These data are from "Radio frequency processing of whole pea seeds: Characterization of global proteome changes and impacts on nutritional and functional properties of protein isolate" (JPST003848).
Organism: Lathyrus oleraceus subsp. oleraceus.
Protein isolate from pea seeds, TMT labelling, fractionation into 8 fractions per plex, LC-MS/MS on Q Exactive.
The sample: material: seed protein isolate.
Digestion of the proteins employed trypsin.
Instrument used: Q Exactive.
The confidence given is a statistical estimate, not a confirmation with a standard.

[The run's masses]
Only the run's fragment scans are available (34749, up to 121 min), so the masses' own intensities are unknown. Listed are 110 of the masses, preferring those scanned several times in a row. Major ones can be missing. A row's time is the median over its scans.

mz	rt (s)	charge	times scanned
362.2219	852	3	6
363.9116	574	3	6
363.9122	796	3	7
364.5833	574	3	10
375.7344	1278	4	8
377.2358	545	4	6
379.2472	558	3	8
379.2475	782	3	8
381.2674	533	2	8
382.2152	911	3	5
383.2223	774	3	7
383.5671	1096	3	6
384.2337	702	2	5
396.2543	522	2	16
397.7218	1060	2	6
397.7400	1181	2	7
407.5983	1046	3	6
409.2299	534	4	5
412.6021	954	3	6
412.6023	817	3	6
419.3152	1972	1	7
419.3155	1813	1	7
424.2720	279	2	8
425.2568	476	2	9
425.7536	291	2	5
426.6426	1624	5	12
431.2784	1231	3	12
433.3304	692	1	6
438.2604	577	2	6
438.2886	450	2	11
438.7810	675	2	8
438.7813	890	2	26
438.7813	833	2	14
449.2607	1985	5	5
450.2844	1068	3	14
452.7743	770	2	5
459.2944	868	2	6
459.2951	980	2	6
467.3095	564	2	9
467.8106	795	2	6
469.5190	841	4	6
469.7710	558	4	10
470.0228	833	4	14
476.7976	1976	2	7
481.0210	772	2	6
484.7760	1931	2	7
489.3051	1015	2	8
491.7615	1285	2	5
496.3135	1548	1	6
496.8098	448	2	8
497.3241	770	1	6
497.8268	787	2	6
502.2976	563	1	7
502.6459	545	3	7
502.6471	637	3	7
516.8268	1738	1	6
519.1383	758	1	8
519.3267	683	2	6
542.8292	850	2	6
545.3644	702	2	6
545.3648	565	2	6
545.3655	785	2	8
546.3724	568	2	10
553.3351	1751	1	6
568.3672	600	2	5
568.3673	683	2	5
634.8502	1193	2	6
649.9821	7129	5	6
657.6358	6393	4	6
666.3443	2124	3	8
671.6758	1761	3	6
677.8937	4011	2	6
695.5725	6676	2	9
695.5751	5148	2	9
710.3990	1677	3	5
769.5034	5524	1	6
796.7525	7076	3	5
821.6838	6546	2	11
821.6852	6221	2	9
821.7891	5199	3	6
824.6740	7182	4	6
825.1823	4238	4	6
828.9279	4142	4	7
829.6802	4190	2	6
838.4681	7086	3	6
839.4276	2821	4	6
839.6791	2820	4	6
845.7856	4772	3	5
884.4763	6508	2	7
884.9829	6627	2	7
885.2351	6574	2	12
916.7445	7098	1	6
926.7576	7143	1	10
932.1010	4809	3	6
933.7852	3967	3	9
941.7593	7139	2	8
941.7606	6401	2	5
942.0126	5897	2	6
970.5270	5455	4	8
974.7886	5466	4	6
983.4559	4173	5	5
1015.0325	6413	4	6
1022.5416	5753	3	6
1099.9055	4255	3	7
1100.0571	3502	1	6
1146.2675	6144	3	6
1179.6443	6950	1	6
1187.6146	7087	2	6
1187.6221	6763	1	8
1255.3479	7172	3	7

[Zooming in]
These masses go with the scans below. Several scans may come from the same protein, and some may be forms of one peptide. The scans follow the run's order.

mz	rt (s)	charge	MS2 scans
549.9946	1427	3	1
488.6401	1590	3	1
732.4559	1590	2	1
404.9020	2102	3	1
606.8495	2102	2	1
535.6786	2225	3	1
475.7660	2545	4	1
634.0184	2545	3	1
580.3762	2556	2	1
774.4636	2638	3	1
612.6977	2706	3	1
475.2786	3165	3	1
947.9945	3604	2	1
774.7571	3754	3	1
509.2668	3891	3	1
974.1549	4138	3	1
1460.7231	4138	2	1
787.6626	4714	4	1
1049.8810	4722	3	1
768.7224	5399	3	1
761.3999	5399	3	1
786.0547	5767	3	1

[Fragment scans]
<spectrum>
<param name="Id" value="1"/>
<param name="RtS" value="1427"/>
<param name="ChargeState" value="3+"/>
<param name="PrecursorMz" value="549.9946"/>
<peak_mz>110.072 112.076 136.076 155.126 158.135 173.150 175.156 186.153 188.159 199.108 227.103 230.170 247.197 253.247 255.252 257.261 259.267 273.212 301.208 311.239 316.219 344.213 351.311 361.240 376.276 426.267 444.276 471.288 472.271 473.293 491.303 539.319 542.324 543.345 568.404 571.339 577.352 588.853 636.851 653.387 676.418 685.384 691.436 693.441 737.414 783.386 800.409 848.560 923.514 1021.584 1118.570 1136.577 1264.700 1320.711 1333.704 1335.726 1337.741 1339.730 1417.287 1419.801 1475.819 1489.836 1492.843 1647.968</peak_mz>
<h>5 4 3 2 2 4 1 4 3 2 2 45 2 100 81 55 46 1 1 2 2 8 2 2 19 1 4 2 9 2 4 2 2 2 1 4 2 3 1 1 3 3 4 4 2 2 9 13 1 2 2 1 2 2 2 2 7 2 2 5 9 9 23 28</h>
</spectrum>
First choice: [TMT6plex]-NQVNDK[TMT6plex]DK[TMT6plex]
Certainty: 99%
Also possible: -
Labelled peaks:
whole tag: 230.170
precursor: 1647.968
y1: 376.276
y3: 848.560
b2: 472.271
b5: 800.409
b1: 344.213
b3: 571.339
a2: 444.276
y2: 491.303
y6^2: 588.853
b4: 685.384
a1: 316.219
y5^2: 539.319
y2-H2O: 473.293
b5-NH3: 783.386
a3: 543.345
b7^2: 636.851

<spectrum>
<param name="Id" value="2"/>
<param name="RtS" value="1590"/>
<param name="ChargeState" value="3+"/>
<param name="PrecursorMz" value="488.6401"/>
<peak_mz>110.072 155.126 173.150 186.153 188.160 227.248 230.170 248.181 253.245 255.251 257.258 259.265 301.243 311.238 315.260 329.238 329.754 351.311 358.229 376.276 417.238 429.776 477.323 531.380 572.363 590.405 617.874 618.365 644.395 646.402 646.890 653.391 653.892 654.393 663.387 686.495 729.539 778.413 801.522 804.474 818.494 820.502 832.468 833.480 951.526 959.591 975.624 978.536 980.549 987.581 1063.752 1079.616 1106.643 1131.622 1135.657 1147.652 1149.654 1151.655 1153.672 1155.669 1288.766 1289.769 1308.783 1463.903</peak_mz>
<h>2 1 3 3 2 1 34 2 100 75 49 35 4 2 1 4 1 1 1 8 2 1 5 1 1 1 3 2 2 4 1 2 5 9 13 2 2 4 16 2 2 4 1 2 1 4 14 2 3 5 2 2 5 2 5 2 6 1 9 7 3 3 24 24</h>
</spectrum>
First choice: [TMT6plex]-VK[TMT6plex]DGETK[TMT6plex]
Certainty: 90%
Also possible: -
Labelled peaks:
whole tag: 230.170
precursor: 1463.903
b3: 801.522
y4: 663.387
y1: 376.276
y2: 477.323
b5: 987.581
y5: 778.413
a1: 301.243
b1: 329.238
a5: 959.591
b2: 686.495
b4^2: 429.776

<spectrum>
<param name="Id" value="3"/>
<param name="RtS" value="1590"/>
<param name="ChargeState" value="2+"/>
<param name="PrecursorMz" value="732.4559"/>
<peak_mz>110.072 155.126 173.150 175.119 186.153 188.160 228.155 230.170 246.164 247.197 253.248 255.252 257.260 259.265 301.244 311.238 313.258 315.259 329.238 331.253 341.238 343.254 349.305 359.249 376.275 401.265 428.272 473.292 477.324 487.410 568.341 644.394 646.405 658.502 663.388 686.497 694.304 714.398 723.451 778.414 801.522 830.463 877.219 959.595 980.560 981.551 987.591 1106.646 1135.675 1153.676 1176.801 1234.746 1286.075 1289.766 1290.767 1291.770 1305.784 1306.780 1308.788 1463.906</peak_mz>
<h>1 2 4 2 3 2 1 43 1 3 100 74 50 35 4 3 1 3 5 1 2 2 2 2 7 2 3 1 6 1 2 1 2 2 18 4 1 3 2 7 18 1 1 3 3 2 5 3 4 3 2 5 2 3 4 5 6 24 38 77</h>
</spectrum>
Same neutral mass as scan 2, at another charge and at about the same time. Recurring here: that scan's b1, b2, b3, b5, y1, y2, y4 and y5.
First choice: [TMT6plex]-VK[TMT6plex]DGETK[TMT6plex]
Certainty: 90%
Also possible: -
Labelled peaks:
precursor: 1463.906
whole tag: 230.170
y4: 663.388
b3: 801.522
y1: 376.275
y5: 778.414
y2: 477.324
b5: 987.591
b1: 329.238
a1: 301.244
b2: 686.497
y6: 1135.675
a5: 959.595
y1-NH3: 359.249
y6^2: 568.341
precursor-H2O^2: 723.451
a2: 658.502

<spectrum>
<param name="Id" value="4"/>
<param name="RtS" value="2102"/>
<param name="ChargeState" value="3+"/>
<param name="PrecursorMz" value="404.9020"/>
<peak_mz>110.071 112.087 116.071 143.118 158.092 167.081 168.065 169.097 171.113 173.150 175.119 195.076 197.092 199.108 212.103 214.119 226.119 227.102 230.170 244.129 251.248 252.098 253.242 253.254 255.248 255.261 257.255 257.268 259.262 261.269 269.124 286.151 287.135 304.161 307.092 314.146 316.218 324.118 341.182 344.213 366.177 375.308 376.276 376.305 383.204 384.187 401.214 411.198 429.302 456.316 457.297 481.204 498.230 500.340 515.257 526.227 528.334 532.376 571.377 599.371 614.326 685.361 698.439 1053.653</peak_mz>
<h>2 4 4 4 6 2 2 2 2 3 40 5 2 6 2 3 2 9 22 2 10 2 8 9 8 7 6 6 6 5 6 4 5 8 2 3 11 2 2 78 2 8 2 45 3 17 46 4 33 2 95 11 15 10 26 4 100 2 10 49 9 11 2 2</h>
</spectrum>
First choice: [TMT6plex]-NLAAVNPER
Certainty: 99%
Also possible: -
Labelled peaks:
b3: 528.334
b2: 457.297
b1: 344.213
b4: 599.371
y3: 401.214
y1: 175.119
a2: 429.302
y4: 515.257
whole tag: 230.170
y3-NH3: 384.187
y4-NH3: 498.230
y6: 685.361
a1: 316.218
a4: 571.377
a3: 500.340
y5: 614.326
int(PE): 227.102
y2: 304.161
int(PE-CO): 199.108
y1-NH3: 158.092
y2-NH3: 287.135
R-NH3 immonium: 112.087
int(AV-CO): 143.118
y2-H2O: 286.151
y3-H2O: 383.204
int(VN): 214.119
b5: 698.439
int(AV): 171.113
int(NP): 212.103

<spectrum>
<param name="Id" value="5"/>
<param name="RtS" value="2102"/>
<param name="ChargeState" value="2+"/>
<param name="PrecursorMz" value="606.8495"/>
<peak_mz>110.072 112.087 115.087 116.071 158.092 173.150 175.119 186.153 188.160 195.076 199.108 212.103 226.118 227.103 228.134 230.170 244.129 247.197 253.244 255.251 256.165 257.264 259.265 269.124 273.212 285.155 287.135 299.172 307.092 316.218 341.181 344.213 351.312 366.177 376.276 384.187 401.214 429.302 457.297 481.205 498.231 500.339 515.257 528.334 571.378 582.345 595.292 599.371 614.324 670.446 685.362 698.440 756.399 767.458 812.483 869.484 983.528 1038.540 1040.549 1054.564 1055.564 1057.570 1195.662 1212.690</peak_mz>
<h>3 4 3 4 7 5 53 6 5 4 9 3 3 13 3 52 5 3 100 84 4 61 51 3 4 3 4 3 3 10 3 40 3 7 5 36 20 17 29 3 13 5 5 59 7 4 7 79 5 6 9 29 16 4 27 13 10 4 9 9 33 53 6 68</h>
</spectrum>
Same neutral mass as scan 4, at another charge and at about the same time. Recurring here: scan 4's b3, b4, b5, y1, y3, y4, y5 and y6.
First choice: [TMT6plex]-NLAAVNPER
Certainty: 99%
Also possible: -
Labelled peaks:
b4: 599.371
precursor: 1212.690
b3: 528.334
y1: 175.119
whole tag: 230.170
b1: 344.213
y3-NH3: 384.187
b2: 457.297
b5: 698.440
b6: 812.483
y3: 401.214
a2: 429.302
y7: 756.399
y4-NH3: 498.231
int(PE): 227.103
y8: 869.484
a1: 316.218
y6: 685.362
int(PE-CO): 199.108
a4: 571.378
y1-NH3: 158.092
a5: 670.446
y5: 614.324
a3: 500.339
y4: 515.257
y2-NH3: 287.135
b4-NH3: 582.345
R-NH3 immonium: 112.087
int(LAA): 256.165
int(NP): 212.103
int(AVN): 285.155

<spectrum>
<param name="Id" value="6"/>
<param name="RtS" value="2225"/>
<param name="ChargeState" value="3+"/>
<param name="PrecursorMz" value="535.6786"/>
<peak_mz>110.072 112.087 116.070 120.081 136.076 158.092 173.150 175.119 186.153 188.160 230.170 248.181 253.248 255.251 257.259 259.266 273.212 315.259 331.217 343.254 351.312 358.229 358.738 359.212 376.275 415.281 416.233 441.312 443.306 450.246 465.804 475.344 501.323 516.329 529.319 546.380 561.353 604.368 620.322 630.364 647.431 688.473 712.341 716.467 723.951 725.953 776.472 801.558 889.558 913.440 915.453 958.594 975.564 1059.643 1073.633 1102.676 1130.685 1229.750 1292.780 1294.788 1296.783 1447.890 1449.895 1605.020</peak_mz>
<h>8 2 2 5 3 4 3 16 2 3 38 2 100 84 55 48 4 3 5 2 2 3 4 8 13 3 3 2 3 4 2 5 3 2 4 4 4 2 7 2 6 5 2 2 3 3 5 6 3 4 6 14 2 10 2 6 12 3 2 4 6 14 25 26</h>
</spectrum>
First choice: [TMT6plex]-EK[TMT6plex]IETAVK[TMT6plex]
Certainty: 99%
Also possible: -
Labelled peaks:
whole tag: 230.170
precursor: 1605.020
b4: 958.594
y1: 376.275
b6: 1130.685
b5: 1059.643
b1: 359.212
a3: 801.558
y4: 647.431
a1: 331.217
y2: 475.344
a2: 688.473
y5: 776.472
b2^2: 358.738
y3: 546.380
y6: 889.558
b3^2: 415.281
b7: 1229.750
b2: 716.467

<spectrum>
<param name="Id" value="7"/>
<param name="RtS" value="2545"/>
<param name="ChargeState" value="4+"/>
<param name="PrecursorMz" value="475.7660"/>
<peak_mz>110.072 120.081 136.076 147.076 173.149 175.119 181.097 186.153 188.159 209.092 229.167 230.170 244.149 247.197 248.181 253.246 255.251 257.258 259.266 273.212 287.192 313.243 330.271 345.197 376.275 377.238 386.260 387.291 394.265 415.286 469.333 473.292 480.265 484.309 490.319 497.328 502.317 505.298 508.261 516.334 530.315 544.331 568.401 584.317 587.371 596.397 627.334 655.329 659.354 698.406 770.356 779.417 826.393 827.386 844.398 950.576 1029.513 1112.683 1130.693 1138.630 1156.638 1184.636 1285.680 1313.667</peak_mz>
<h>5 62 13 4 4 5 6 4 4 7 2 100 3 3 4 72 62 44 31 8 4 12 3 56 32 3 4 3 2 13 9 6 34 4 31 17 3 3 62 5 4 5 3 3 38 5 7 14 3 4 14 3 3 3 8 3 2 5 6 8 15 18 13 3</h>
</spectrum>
First choice: [TMT6plex]-DYFDGK[TMT6plex]EPNK[TMT6plex]
Certainty: 99%
Also possible: -
Labelled peaks:
whole tag: 230.170
b2: 508.261
F immonium: 120.081
b1: 345.197
y3: 587.371
a2: 480.265
y1: 376.275
y2: 490.319
b6: 1184.636
a6: 1156.638
b4: 770.356
b3: 655.329
a7: 1285.680
int(GK[TMT6plex]): 415.286
Y immonium: 136.076
a3: 627.334
y2-NH3: 473.292
y6: 1130.693
y6-H2O: 1112.683
int(GK[TMT6plex]E): 544.331
int(DGK[TMT6plex]): 530.315
y4-H2O: 698.406
b7: 1313.667
int(GK[TMT6plex]-CO): 387.291
int(DGK[TMT6plex]E): 659.354

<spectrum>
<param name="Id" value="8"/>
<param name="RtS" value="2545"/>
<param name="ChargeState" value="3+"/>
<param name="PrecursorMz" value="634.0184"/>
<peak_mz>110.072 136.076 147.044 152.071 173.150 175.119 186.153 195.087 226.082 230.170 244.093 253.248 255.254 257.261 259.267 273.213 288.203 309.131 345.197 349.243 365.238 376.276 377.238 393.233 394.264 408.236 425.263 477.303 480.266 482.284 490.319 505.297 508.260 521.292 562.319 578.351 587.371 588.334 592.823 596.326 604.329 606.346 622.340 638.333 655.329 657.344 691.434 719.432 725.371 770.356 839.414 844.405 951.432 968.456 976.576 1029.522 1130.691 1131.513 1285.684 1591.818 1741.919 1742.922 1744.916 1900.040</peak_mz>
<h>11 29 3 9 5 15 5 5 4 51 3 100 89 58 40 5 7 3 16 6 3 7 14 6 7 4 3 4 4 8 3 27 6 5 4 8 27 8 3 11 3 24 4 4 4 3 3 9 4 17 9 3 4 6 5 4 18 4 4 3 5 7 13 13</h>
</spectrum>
The same neutral mass as scan 7, in a different charge state and at about the same time. Shared peaks include that scan's b1, b2, b3, b4, y1, y2, y3 and y6.
First choice: [TMT6plex]-DYFDGK[TMT6plex]EPNK[TMT6plex]
Certainty: 99%
Also possible: -
Labelled peaks:
whole tag: 230.170
Y immonium: 136.076
y3: 587.371
y6: 1130.691
b4: 770.356
b1: 345.197
precursor: 1900.040
y1: 376.276
b2: 508.260
b3: 655.329
a2: 480.266
y2: 490.319
b6^2: 592.823
b7^2: 657.344

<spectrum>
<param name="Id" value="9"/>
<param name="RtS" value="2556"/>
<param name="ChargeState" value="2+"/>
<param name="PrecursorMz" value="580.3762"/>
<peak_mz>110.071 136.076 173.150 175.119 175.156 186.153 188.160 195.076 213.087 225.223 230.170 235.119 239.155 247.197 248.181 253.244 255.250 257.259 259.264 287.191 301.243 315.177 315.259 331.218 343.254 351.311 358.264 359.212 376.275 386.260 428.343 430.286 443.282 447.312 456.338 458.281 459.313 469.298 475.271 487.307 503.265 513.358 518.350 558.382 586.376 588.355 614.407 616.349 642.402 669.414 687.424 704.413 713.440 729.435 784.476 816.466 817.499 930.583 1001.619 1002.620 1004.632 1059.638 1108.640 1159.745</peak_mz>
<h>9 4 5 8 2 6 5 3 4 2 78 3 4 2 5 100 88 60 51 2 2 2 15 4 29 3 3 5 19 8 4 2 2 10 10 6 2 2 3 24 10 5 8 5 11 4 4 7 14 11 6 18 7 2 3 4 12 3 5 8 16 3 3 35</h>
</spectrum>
First choice: [TMT6plex]-LIGEAAK[TMT6plex]
Certainty: 99%
Also possible: -
Labelled peaks:
whole tag: 230.170
precursor: 1159.745
b1: 343.254
y1: 376.275
y5: 704.413
a1: 315.259
b4: 642.402
y6: 817.499
b2: 456.338
y2: 447.312
y3: 518.350
b5: 713.440
b3: 513.358
a4: 614.407
a2: 428.343
y1-H2O: 358.264
b6: 784.476
y2-NH3: 430.286

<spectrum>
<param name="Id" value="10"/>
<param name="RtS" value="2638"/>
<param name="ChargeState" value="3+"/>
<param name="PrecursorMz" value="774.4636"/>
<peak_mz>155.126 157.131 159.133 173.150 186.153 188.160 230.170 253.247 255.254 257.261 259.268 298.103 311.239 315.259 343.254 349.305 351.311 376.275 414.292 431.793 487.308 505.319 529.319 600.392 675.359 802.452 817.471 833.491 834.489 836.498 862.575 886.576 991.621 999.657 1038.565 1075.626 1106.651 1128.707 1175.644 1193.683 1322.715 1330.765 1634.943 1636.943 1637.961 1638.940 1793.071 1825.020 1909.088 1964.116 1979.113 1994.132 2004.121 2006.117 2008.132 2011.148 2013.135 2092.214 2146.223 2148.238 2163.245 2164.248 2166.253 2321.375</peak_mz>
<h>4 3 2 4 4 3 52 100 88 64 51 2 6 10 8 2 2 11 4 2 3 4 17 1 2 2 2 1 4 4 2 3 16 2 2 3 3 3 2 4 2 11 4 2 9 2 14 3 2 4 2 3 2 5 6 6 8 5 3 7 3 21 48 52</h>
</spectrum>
First choice: [TMT6plex]-LADK[TMT6plex]LESDEK[TMT6plex]EK[TMT6plex]
Certainty: 99%
Also possible: -
Labelled peaks:
whole tag: 230.170
precursor: 2321.375
b3: 529.319
y4: 991.621
y9: 1793.071
y1: 376.275
b8: 1330.765
a1: 315.259
b1: 343.254
y6: 1193.683
y2: 505.319
b2: 414.292
b4: 886.576
b6: 1128.707
y2-H2O: 487.308
y5: 1106.651
y7: 1322.715
y11: 1979.113
y3: 862.575
b5: 999.657
y3^2: 431.793

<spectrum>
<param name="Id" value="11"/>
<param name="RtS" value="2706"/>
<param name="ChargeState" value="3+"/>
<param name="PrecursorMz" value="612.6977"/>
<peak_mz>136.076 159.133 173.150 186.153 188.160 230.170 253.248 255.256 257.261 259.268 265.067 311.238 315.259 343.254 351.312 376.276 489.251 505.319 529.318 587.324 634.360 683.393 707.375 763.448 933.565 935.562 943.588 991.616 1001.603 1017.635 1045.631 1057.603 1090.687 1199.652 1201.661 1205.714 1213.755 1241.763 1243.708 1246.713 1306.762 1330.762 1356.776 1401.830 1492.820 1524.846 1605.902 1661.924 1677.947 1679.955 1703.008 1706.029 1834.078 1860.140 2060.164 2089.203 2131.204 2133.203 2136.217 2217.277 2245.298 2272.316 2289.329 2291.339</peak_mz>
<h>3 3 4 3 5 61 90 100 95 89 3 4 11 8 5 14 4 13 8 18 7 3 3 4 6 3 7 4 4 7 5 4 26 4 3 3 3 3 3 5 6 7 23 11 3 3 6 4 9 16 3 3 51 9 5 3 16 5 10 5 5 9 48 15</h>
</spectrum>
First choice: [TMT6plex]-LADK[TMT6plex]LESDEK[TMT6plex] as its M+1 isotope
Certainty: 60%
Also possible: -
Labelled peaks:
whole tag: 230.170
y1: 376.276
y2: 505.319
a1: 315.259
b3: 529.318
b1: 343.254
b8: 1330.762
y7: 1306.762
y9: 1492.820
y4: 707.375

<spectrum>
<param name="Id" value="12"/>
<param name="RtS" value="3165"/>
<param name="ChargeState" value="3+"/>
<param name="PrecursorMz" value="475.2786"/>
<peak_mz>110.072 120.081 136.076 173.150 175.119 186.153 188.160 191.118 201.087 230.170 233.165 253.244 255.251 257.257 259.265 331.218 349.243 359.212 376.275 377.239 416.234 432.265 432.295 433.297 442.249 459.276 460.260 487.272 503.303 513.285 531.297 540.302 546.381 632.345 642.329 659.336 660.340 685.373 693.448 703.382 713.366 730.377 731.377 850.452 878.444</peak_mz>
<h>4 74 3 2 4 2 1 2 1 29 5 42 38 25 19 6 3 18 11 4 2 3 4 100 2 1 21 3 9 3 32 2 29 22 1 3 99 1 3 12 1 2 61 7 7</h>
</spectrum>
First choice: [TMT6plex]-ETAEAFLGK[TMT6plex]
Certainty: 99%
Also possible: -
Labelled peaks:
y2: 433.297
b4: 660.340
F immonium: 120.081
b5: 731.377
b3: 531.297
whole tag: 230.170
y3: 546.381
a4: 632.345
b2: 460.260
b1: 359.212
a5: 703.382
y1: 376.275
a3: 503.303
a6: 850.452
b6: 878.444
a1: 331.218
a2: 432.265
y4: 693.448
b3-H2O: 513.285
b2-H2O: 442.249
b4-H2O: 642.329
b5-H2O: 713.366
int(AE): 201.087

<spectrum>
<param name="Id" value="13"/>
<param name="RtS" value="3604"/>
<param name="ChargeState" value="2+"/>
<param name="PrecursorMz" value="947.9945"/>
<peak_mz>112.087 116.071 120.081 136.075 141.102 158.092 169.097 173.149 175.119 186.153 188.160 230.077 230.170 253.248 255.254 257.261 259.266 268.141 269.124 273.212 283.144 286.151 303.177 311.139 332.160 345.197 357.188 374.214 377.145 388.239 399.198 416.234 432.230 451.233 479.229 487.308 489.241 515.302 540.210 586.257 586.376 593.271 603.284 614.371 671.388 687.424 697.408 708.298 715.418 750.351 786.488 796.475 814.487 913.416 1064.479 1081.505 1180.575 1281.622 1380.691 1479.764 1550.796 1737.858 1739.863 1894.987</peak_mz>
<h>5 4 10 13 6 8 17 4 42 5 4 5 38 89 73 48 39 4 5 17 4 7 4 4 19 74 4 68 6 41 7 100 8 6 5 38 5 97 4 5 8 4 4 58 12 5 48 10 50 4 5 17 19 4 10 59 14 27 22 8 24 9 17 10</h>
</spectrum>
First choice: [TMT6plex]-DAVVTVPAYFNDAQR
Certainty: 99%
Also possible: -
Labelled peaks:
b2: 416.234
b3: 515.302
b1: 345.197
y3: 374.214
y9: 1081.505
b4: 614.371
b5: 715.418
b5-H2O: 697.408
y1: 175.119
a2: 388.239
a3: 487.308
whole tag: 230.170
y11: 1281.622
y14: 1550.796
y12: 1380.691
b6: 814.487
int(PAY): 332.160
b6-H2O: 796.475
int(PA): 169.097
y10: 1180.575
Y immonium: 136.075
precursor: 1894.987
F immonium: 120.081
y9-NH3: 1064.479
int(PAYFND): 708.298
a4: 586.376
y13: 1479.764
y1-NH3: 158.092
y2-NH3: 286.151
int(FND): 377.145
int(PA-CO): 141.102
a6: 786.488
a5: 687.424
y5-NH3: 586.257
int(ND): 230.077
y4: 489.241
R-NH3 immonium: 112.087
int(PAYF): 479.229
y7: 913.416
y6: 750.351
int(YFND): 540.210
y2: 303.177
int(YF): 311.139
y3-NH3: 357.188
int(PAYFN): 593.271
y5: 603.284
int(YF-CO): 283.144

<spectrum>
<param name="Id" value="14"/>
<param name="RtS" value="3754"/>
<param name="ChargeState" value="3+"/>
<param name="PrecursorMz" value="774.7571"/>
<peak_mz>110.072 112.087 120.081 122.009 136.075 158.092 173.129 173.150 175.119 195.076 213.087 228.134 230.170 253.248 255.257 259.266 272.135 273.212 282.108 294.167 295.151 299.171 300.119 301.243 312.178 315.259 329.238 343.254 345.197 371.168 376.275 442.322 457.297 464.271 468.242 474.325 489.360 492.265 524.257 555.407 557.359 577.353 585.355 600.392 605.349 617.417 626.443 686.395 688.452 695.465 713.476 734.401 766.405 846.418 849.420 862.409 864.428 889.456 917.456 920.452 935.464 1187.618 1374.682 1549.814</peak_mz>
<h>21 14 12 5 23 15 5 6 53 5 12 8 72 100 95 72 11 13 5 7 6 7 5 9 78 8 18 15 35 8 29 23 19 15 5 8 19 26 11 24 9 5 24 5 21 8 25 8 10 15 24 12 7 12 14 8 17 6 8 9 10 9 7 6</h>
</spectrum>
First choice: [TMT6plex]-VLLASYESNPDSEAQLK[TMT6plex]
Certainty: 99%
Also possible: -
Labelled peaks:
whole tag: 230.170
y1: 376.275
b4: 626.443
b3: 555.407
b5: 713.476
b2: 442.322
Y immonium: 136.075
y2: 489.360
b1: 329.238
b5-H2O: 695.465
y4: 688.452
a1: 301.243
y3: 617.417
y3-NH3: 600.392

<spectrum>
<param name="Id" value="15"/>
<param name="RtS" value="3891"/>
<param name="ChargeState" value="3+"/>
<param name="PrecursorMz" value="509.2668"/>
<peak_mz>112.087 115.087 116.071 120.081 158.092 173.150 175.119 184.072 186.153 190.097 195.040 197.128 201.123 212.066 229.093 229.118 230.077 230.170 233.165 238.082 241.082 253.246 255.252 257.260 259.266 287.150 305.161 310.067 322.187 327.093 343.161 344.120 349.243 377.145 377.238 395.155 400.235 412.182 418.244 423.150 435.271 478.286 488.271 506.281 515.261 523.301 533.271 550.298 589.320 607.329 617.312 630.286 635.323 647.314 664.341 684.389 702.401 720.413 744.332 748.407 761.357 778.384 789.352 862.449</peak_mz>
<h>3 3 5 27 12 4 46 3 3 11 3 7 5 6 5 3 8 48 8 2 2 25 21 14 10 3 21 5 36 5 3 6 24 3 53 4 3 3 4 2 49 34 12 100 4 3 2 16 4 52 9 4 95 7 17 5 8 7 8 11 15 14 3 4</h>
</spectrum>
First choice: [TMT6plex]-FEELNNDLFR
Certainty: 99%
Also possible: -
Labelled peaks:
b2: 506.281
b3: 635.323
b1: 377.238
a3: 607.329
y3: 435.271
whole tag: 230.170
y1: 175.119
y2: 322.187
a2: 478.286
F immonium: 120.081
a1: 349.243
y2-NH3: 305.161
y5: 664.341
y4: 550.298
y6-NH3: 761.357
y6: 778.384
b2-H2O: 488.271
y1-NH3: 158.092
b4: 748.407
b3-H2O: 617.312
int(ND): 230.077
y5-NH3: 647.314
a4: 720.413
int(NND): 344.120
int(NN): 229.093
int(DL-CO): 201.123
b5: 862.449
y3-NH3: 418.244
R-NH3 immonium: 112.087
int(NDL): 343.161
int(DL): 229.118
y4-NH3: 533.271

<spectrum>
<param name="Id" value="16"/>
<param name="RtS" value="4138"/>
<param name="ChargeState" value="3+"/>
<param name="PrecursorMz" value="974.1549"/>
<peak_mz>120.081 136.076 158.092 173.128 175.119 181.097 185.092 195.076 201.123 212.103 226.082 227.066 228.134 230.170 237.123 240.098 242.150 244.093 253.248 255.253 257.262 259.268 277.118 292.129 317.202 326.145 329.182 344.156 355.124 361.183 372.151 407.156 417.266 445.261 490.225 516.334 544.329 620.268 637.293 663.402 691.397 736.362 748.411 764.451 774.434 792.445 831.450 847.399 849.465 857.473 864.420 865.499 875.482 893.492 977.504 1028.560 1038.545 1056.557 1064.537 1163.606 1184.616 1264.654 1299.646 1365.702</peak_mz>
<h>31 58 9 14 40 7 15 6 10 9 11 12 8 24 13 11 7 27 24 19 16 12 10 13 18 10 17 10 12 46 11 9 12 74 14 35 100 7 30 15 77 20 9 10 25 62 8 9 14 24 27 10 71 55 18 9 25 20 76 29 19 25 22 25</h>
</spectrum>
First choice: [TMT6plex]-SQVFTTYQDQQTTVSIQVFEGER
Certainty: 99%
Also possible: -
Labelled peaks:
b3: 544.329
b4: 691.397
y9: 1064.537
b2: 445.261
b6-H2O: 875.482
b5: 792.445
Y immonium: 136.076
b6: 893.492
y3: 361.183
y1: 175.119
a3: 516.334
F immonium: 120.081
y5: 637.293
y10: 1163.606
int(QD): 244.093
y7: 864.420
b5-H2O: 774.434
y11: 1264.654
y12: 1365.702
b7-H2O: 1038.545
whole tag: 230.170
b9: 1299.646
b7: 1056.557
y6: 736.362
b8: 1184.616
y8: 977.504
b1: 317.202
int(SIQ): 329.182
a4: 663.402
int(TV-CO): 173.128
y4: 490.225
int(YQ): 292.129
a2: 417.266
int(QDQ): 372.151
y3-NH3: 344.156
int(FE): 277.118
a6: 865.499
int(TV): 201.123
a5: 764.451
int(YQD): 407.156
y1-NH3: 158.092
a7: 1028.560
y7-NH3: 847.399
int(QV): 228.134
y3^2: 181.097
int(IQ): 242.150
y5-NH3: 620.268

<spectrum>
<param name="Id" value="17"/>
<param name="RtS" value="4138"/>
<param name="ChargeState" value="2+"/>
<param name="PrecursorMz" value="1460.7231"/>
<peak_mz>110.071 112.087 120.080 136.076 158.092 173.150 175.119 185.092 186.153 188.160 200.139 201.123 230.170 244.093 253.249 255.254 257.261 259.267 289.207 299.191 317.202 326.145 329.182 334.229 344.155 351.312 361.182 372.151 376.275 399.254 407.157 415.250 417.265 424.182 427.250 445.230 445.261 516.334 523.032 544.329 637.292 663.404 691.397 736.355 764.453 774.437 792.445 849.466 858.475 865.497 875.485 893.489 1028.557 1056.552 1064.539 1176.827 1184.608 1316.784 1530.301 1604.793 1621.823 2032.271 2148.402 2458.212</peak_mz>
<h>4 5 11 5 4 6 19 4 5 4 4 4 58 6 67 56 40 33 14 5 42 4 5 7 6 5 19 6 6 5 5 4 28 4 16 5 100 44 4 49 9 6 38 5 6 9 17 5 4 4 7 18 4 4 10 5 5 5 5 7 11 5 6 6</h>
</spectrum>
Same neutral mass as scan 16, at another charge and at about the same time. Shared peaks include scan 16's b6, b7, b8, y1, y3, y5, y6 and y9.
First choice: [TMT6plex]-SQVFTTYQDQQTTVSIQVFEGER
Certainty: 90%
Also possible: -
Labelled peaks:
b2: 445.261
whole tag: 230.170
b3: 544.329
a3: 516.334
b1: 317.202
b4: 691.397
a2: 417.265
y1: 175.119
y3: 361.182
b6: 893.489
b5: 792.445
b2-H2O: 427.250
a1: 289.207
y14: 1621.823
F immonium: 120.080
y9: 1064.539
b5-H2O: 774.437
y5: 637.292
b6-H2O: 875.485
y14-NH3: 1604.793
int(QD): 244.093
a4: 663.404
y3-NH3: 344.155
int(QDQ): 372.151
a5: 764.453
Y immonium: 136.076
b8: 1184.608
y6: 736.355
R-NH3 immonium: 112.087
int(SIQ): 329.182
int(YQD): 407.157
b7: 1056.552
a7: 1028.557
int(TV): 201.123
y1-NH3: 158.092
a6: 865.497

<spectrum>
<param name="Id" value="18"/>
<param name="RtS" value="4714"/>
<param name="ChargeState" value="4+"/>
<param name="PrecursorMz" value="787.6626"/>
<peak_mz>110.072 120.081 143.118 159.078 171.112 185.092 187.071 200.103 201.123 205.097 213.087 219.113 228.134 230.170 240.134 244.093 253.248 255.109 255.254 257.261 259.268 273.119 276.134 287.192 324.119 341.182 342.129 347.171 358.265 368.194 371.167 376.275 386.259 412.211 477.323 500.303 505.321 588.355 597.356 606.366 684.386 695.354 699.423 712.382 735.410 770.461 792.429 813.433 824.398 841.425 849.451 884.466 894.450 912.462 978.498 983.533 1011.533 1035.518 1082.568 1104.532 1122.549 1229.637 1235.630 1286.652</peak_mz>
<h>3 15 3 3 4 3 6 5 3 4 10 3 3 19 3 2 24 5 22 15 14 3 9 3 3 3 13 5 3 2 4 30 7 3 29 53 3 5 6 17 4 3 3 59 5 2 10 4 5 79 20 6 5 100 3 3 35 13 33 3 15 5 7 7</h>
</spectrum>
First choice: [TMT6plex]-GVNPDEAVAFGAAVQGSILSGEGGEETK[TMT6plex]
Certainty: 99%
Also possible: -
Labelled peaks:
b7: 912.462
b6: 841.425
b5: 712.382
b3: 500.303
b8: 1011.533
b9: 1082.568
y1: 376.275
y2: 477.323
y6: 849.451
whole tag: 230.170
y3: 606.366
y9: 1122.549
F immonium: 120.081
int(PDE): 342.129
y8: 1035.518
y5: 792.429
int(PD): 213.087
int(AFG): 276.134
y10: 1235.630
b2: 386.259
b11: 1286.652
int(GE): 187.071
a7: 884.466
b4: 597.356
y4: 735.410
b10: 1229.637
b7-H2O: 894.450
b6-NH3: 824.398
int(GAA): 200.103
y3-H2O: 588.355
int(QGS-H2O): 255.109
int(AFGA): 347.171
int(FG): 205.097
a5: 684.386
a6: 813.433
int(AV): 171.112
int(PD-CO): 185.092
b5-NH3: 695.354
int(GE-CO): 159.078
int(VQ): 228.134
int(AV-CO): 143.118
int(QGS): 273.119
y7: 978.498
int(AF): 219.113
a2: 358.265
y9-H2O: 1104.532
b1: 287.192
a8: 983.533
int(PDE-H2O): 324.119
int(SI): 201.123
int(GEG): 244.093

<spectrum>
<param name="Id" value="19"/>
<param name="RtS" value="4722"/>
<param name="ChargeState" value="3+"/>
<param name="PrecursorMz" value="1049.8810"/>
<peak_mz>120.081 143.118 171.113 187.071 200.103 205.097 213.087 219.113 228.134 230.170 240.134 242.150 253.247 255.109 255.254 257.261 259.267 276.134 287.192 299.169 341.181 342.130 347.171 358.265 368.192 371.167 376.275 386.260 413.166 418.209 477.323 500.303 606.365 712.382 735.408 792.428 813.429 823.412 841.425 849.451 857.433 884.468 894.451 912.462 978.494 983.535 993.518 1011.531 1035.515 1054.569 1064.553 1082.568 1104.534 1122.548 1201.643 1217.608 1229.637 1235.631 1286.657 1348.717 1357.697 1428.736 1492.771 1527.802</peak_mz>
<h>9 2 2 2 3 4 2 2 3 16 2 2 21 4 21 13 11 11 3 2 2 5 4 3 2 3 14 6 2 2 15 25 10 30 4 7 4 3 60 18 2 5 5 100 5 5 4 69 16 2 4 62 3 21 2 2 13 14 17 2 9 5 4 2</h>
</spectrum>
Same neutral mass as scan 18, in a different charge state and at about the same time. Shared peaks include that scan's y3, y4, y5, y6, y7, y8, y9 and y10.
First choice: [TMT6plex]-GVNPDEAVAFGAAVQGSILSGEGGEETK[TMT6plex]
Certainty: 99%
Also possible: -
Labelled peaks:
b7: 912.462
b8: 1011.531
b9: 1082.568
b6: 841.425
b5: 712.382
b3: 500.303
y9: 1122.548
y6: 849.451
b11: 1286.657
whole tag: 230.170
y8: 1035.515
y2: 477.323
y10: 1235.631
y1: 376.275
b10: 1229.637
int(AFG): 276.134
y3: 606.365
b12: 1357.697
F immonium: 120.081
y5: 792.428
b2: 386.260
b13: 1428.736
int(PDE): 342.130
a8: 983.535
a7: 884.468
y7: 978.494
b7-H2O: 894.451
y13: 1492.771
b9-H2O: 1064.553
int(AFGA): 347.171
int(FG): 205.097
y4: 735.408
a6: 813.429
b8-H2O: 993.518
int(VQ): 228.134
a2: 358.265
int(GAA): 200.103
y9-H2O: 1104.534
b1: 287.192
b6-H2O: 823.412
int(AF): 219.113
int(PD): 213.087
int(PDEA): 413.166
int(AV-CO): 143.118
int(AV): 171.113
b14: 1527.802
int(GE): 187.071
y11: 1348.717
int(AVQ): 299.169
a9: 1054.569
a10: 1201.643
int(AVA): 242.150

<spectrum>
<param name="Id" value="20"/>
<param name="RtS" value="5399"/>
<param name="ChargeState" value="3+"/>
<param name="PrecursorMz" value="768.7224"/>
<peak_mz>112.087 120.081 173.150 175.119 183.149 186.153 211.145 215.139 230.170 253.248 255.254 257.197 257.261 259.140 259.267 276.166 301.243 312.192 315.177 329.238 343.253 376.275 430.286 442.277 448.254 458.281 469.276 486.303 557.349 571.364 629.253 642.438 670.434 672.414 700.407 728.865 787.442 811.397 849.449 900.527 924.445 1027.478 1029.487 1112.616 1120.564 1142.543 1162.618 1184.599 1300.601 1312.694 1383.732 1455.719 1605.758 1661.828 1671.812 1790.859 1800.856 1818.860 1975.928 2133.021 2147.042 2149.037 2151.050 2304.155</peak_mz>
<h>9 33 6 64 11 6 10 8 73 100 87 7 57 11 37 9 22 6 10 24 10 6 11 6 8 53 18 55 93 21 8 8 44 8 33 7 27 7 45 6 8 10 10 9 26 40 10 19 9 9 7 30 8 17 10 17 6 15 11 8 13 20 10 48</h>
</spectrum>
First choice: [TMT6plex]-VEIESLFDGVDFSEPLTR plus a sodium ion in place of a proton (+21.982 Da), site not determined
Certainty: 90%
Also possible: -
Labelled peaks:
whole tag: 230.170
y1: 175.119
y4: 486.303
b2: 458.281
precursor: 2304.155
y7: 849.449
b4: 700.407
F immonium: 120.081
b11: 1455.719
b5: 787.442
y10: 1120.564
b1: 329.238
a1: 301.243
b3: 571.364
b8: 1184.599
y4-NH3: 469.276
a14: 1790.859
b14: 1818.860
y2-NH3: 259.140
a2: 430.286
y17: 1975.928
b13-H2O: 1671.812
R-NH3 immonium: 112.087
y2: 276.166
a4: 672.414
b14-H2O: 1800.856
b6: 900.527
int(PLT): 312.192

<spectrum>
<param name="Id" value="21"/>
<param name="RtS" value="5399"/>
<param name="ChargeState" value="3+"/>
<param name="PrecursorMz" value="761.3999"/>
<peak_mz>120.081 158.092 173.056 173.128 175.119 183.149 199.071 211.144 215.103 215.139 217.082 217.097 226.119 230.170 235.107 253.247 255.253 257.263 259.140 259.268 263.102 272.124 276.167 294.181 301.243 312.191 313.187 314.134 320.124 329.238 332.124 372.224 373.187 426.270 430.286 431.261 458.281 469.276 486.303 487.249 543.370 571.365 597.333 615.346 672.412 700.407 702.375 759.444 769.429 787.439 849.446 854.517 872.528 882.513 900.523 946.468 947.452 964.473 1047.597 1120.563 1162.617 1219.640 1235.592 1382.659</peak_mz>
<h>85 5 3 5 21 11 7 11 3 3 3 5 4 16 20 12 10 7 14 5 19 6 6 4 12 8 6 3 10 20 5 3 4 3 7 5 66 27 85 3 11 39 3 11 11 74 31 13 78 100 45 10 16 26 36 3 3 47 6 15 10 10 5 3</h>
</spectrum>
Relative to scan 20, the neutral mass is about 21.97 Da lighter. The peaks in common include scan 20's b4, b5, b6, y1, y2, y4, y7 and y10. Shifted by that mass: that scan's b8 to 1162.617.
First choice: [TMT6plex]-VEIESLFDGVDFSEPLTR
Certainty: 99%
Also possible: -
Labelled peaks:
b5: 787.439
y4: 486.303
F immonium: 120.081
b5-H2O: 769.429
b4: 700.407
b2: 458.281
y8: 964.473
y7: 849.446
b3: 571.365
b6: 900.523
y6: 702.375
y4-NH3: 469.276
b6-H2O: 882.513
y1: 175.119
b1: 329.238
int(FS): 235.107
int(FD): 263.102
a6: 872.528
whole tag: 230.170
y10: 1120.563
y2-NH3: 259.140
a5: 759.444
a1: 301.243
int(PL-CO): 183.149
a4: 672.412
int(PL): 211.144
a3: 543.370
y5: 615.346
b8: 1162.617
int(FDG): 320.124
b9: 1219.640
int(PLT): 312.191
a2: 430.286
int(ES-H2O): 199.071
b7: 1047.597
int(DGV): 272.124
y2: 276.167
y11: 1235.592
y1-NH3: 158.092
int(FS-H2O): 217.097
int(PLT-H2O): 294.181
y8-NH3: 947.452
y12: 1382.659
int(SEP): 314.134
int(ES): 217.082
int(DG): 173.056
y8-H2O: 946.468
y3-NH3: 372.224
int(LT): 215.139
y5-H2O: 597.333
int(VD): 215.103

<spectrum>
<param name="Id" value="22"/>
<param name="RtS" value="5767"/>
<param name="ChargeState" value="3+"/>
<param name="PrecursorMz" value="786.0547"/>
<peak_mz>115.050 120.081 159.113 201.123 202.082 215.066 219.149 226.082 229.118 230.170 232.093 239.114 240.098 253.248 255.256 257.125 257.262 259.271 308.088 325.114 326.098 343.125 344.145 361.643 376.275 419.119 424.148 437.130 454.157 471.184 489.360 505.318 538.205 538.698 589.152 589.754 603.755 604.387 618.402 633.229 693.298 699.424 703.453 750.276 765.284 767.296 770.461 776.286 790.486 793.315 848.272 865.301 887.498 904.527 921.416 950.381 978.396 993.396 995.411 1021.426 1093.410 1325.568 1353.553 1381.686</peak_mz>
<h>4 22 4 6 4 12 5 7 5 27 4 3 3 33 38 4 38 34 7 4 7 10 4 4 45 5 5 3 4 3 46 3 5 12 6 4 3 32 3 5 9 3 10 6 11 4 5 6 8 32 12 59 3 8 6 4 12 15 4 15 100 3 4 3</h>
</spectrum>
First choice: no reliable match

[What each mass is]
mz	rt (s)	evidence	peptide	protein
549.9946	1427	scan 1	[TMT6plex]-NQVNDK[TMT6plex]DK[TMT6plex]	Luminal-binding protein 4 (A0A9D4ZUW7)
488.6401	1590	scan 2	[TMT6plex]-VK[TMT6plex]DGETK[TMT6plex]	Luminal-binding protein 4 (A0A9D4ZUW7)
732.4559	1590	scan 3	[TMT6plex]-VK[TMT6plex]DGETK[TMT6plex]	Luminal-binding protein 4 (A0A9D4ZUW7)
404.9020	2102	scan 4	[TMT6plex]-NLAAVNPER	Luminal-binding protein 4 (A0A9D4ZUW7)
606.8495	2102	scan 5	[TMT6plex]-NLAAVNPER	Luminal-binding protein 4 (A0A9D4ZUW7)
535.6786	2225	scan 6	[TMT6plex]-EK[TMT6plex]IETAVK[TMT6plex]	Luminal-binding protein 4 (A0A9D4ZUW7)
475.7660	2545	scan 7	[TMT6plex]-DYFDGK[TMT6plex]EPNK[TMT6plex]	Luminal-binding protein 4 (A0A9D4ZUW7)
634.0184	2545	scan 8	[TMT6plex]-DYFDGK[TMT6plex]EPNK[TMT6plex]	Luminal-binding protein 4 (A0A9D4ZUW7)
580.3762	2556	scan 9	[TMT6plex]-LIGEAAK[TMT6plex]	Luminal-binding protein 4 (A0A9D4ZUW7)
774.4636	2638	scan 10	[TMT6plex]-LADK[TMT6plex]LESDEK[TMT6plex]EK[TMT6plex]	Luminal-binding protein 4 (A0A9D4ZUW7)
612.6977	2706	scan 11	[TMT6plex]-LADK[TMT6plex]LESDEK[TMT6plex] as its M+1 isotope (uncertain)	Luminal-binding protein 4 (A0A9D4ZUW7), if the peptide is right
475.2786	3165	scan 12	[TMT6plex]-ETAEAFLGK[TMT6plex]	Luminal-binding protein 4 (A0A9D4ZUW7)
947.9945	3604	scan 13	[TMT6plex]-DAVVTVPAYFNDAQR	Luminal-binding protein 4 (A0A9D4ZUW7)
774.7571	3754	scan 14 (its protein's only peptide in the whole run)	[TMT6plex]-VLLASYESNPDSEAQLK[TMT6plex]	3-hydroxyisobutyryl-CoA hydrolase (A0A9D4VFK8) (rests on one peptide)
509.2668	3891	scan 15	[TMT6plex]-FEELNNDLFR	Luminal-binding protein 4 (A0A9D4ZUW7)
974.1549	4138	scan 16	[TMT6plex]-SQVFTTYQDQQTTVSIQVFEGER	Luminal-binding protein 4 (A0A9D4ZUW7)
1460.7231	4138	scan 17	[TMT6plex]-SQVFTTYQDQQTTVSIQVFEGER	Luminal-binding protein 4 (A0A9D4ZUW7)
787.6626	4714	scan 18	[TMT6plex]-GVNPDEAVAFGAAVQGSILSGEGGEETK[TMT6plex]	Luminal-binding protein 4 (A0A9D4ZUW7)
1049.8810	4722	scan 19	[TMT6plex]-GVNPDEAVAFGAAVQGSILSGEGGEETK[TMT6plex]	Luminal-binding protein 4 (A0A9D4ZUW7)
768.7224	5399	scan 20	[TMT6plex]-VEIESLFDGVDFSEPLTR with a sodium ion in place of a proton (+21.982 Da) (unlocalised)	Luminal-binding protein 4 (A0A9D4ZUW7)
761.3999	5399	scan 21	[TMT6plex]-VEIESLFDGVDFSEPLTR	Luminal-binding protein 4 (A0A9D4ZUW7)
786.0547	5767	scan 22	unassigned	-

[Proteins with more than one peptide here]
- Scans 1, 2, 3, 4, 5, 6, 7, 8, 9, 10, 12, 13, 15, 16, 17, 18, 19, 20 and 21: 13 peptides of Luminal-binding protein 4 (KIW84_070677, A0A9D4ZUW7). These scans cover residues 141-156, 198-204, 221-229, 233-247, 373-390, 393-402, 443-480, 516-538 and 642-667 of its 728 residues. Scan 11 may belong here too.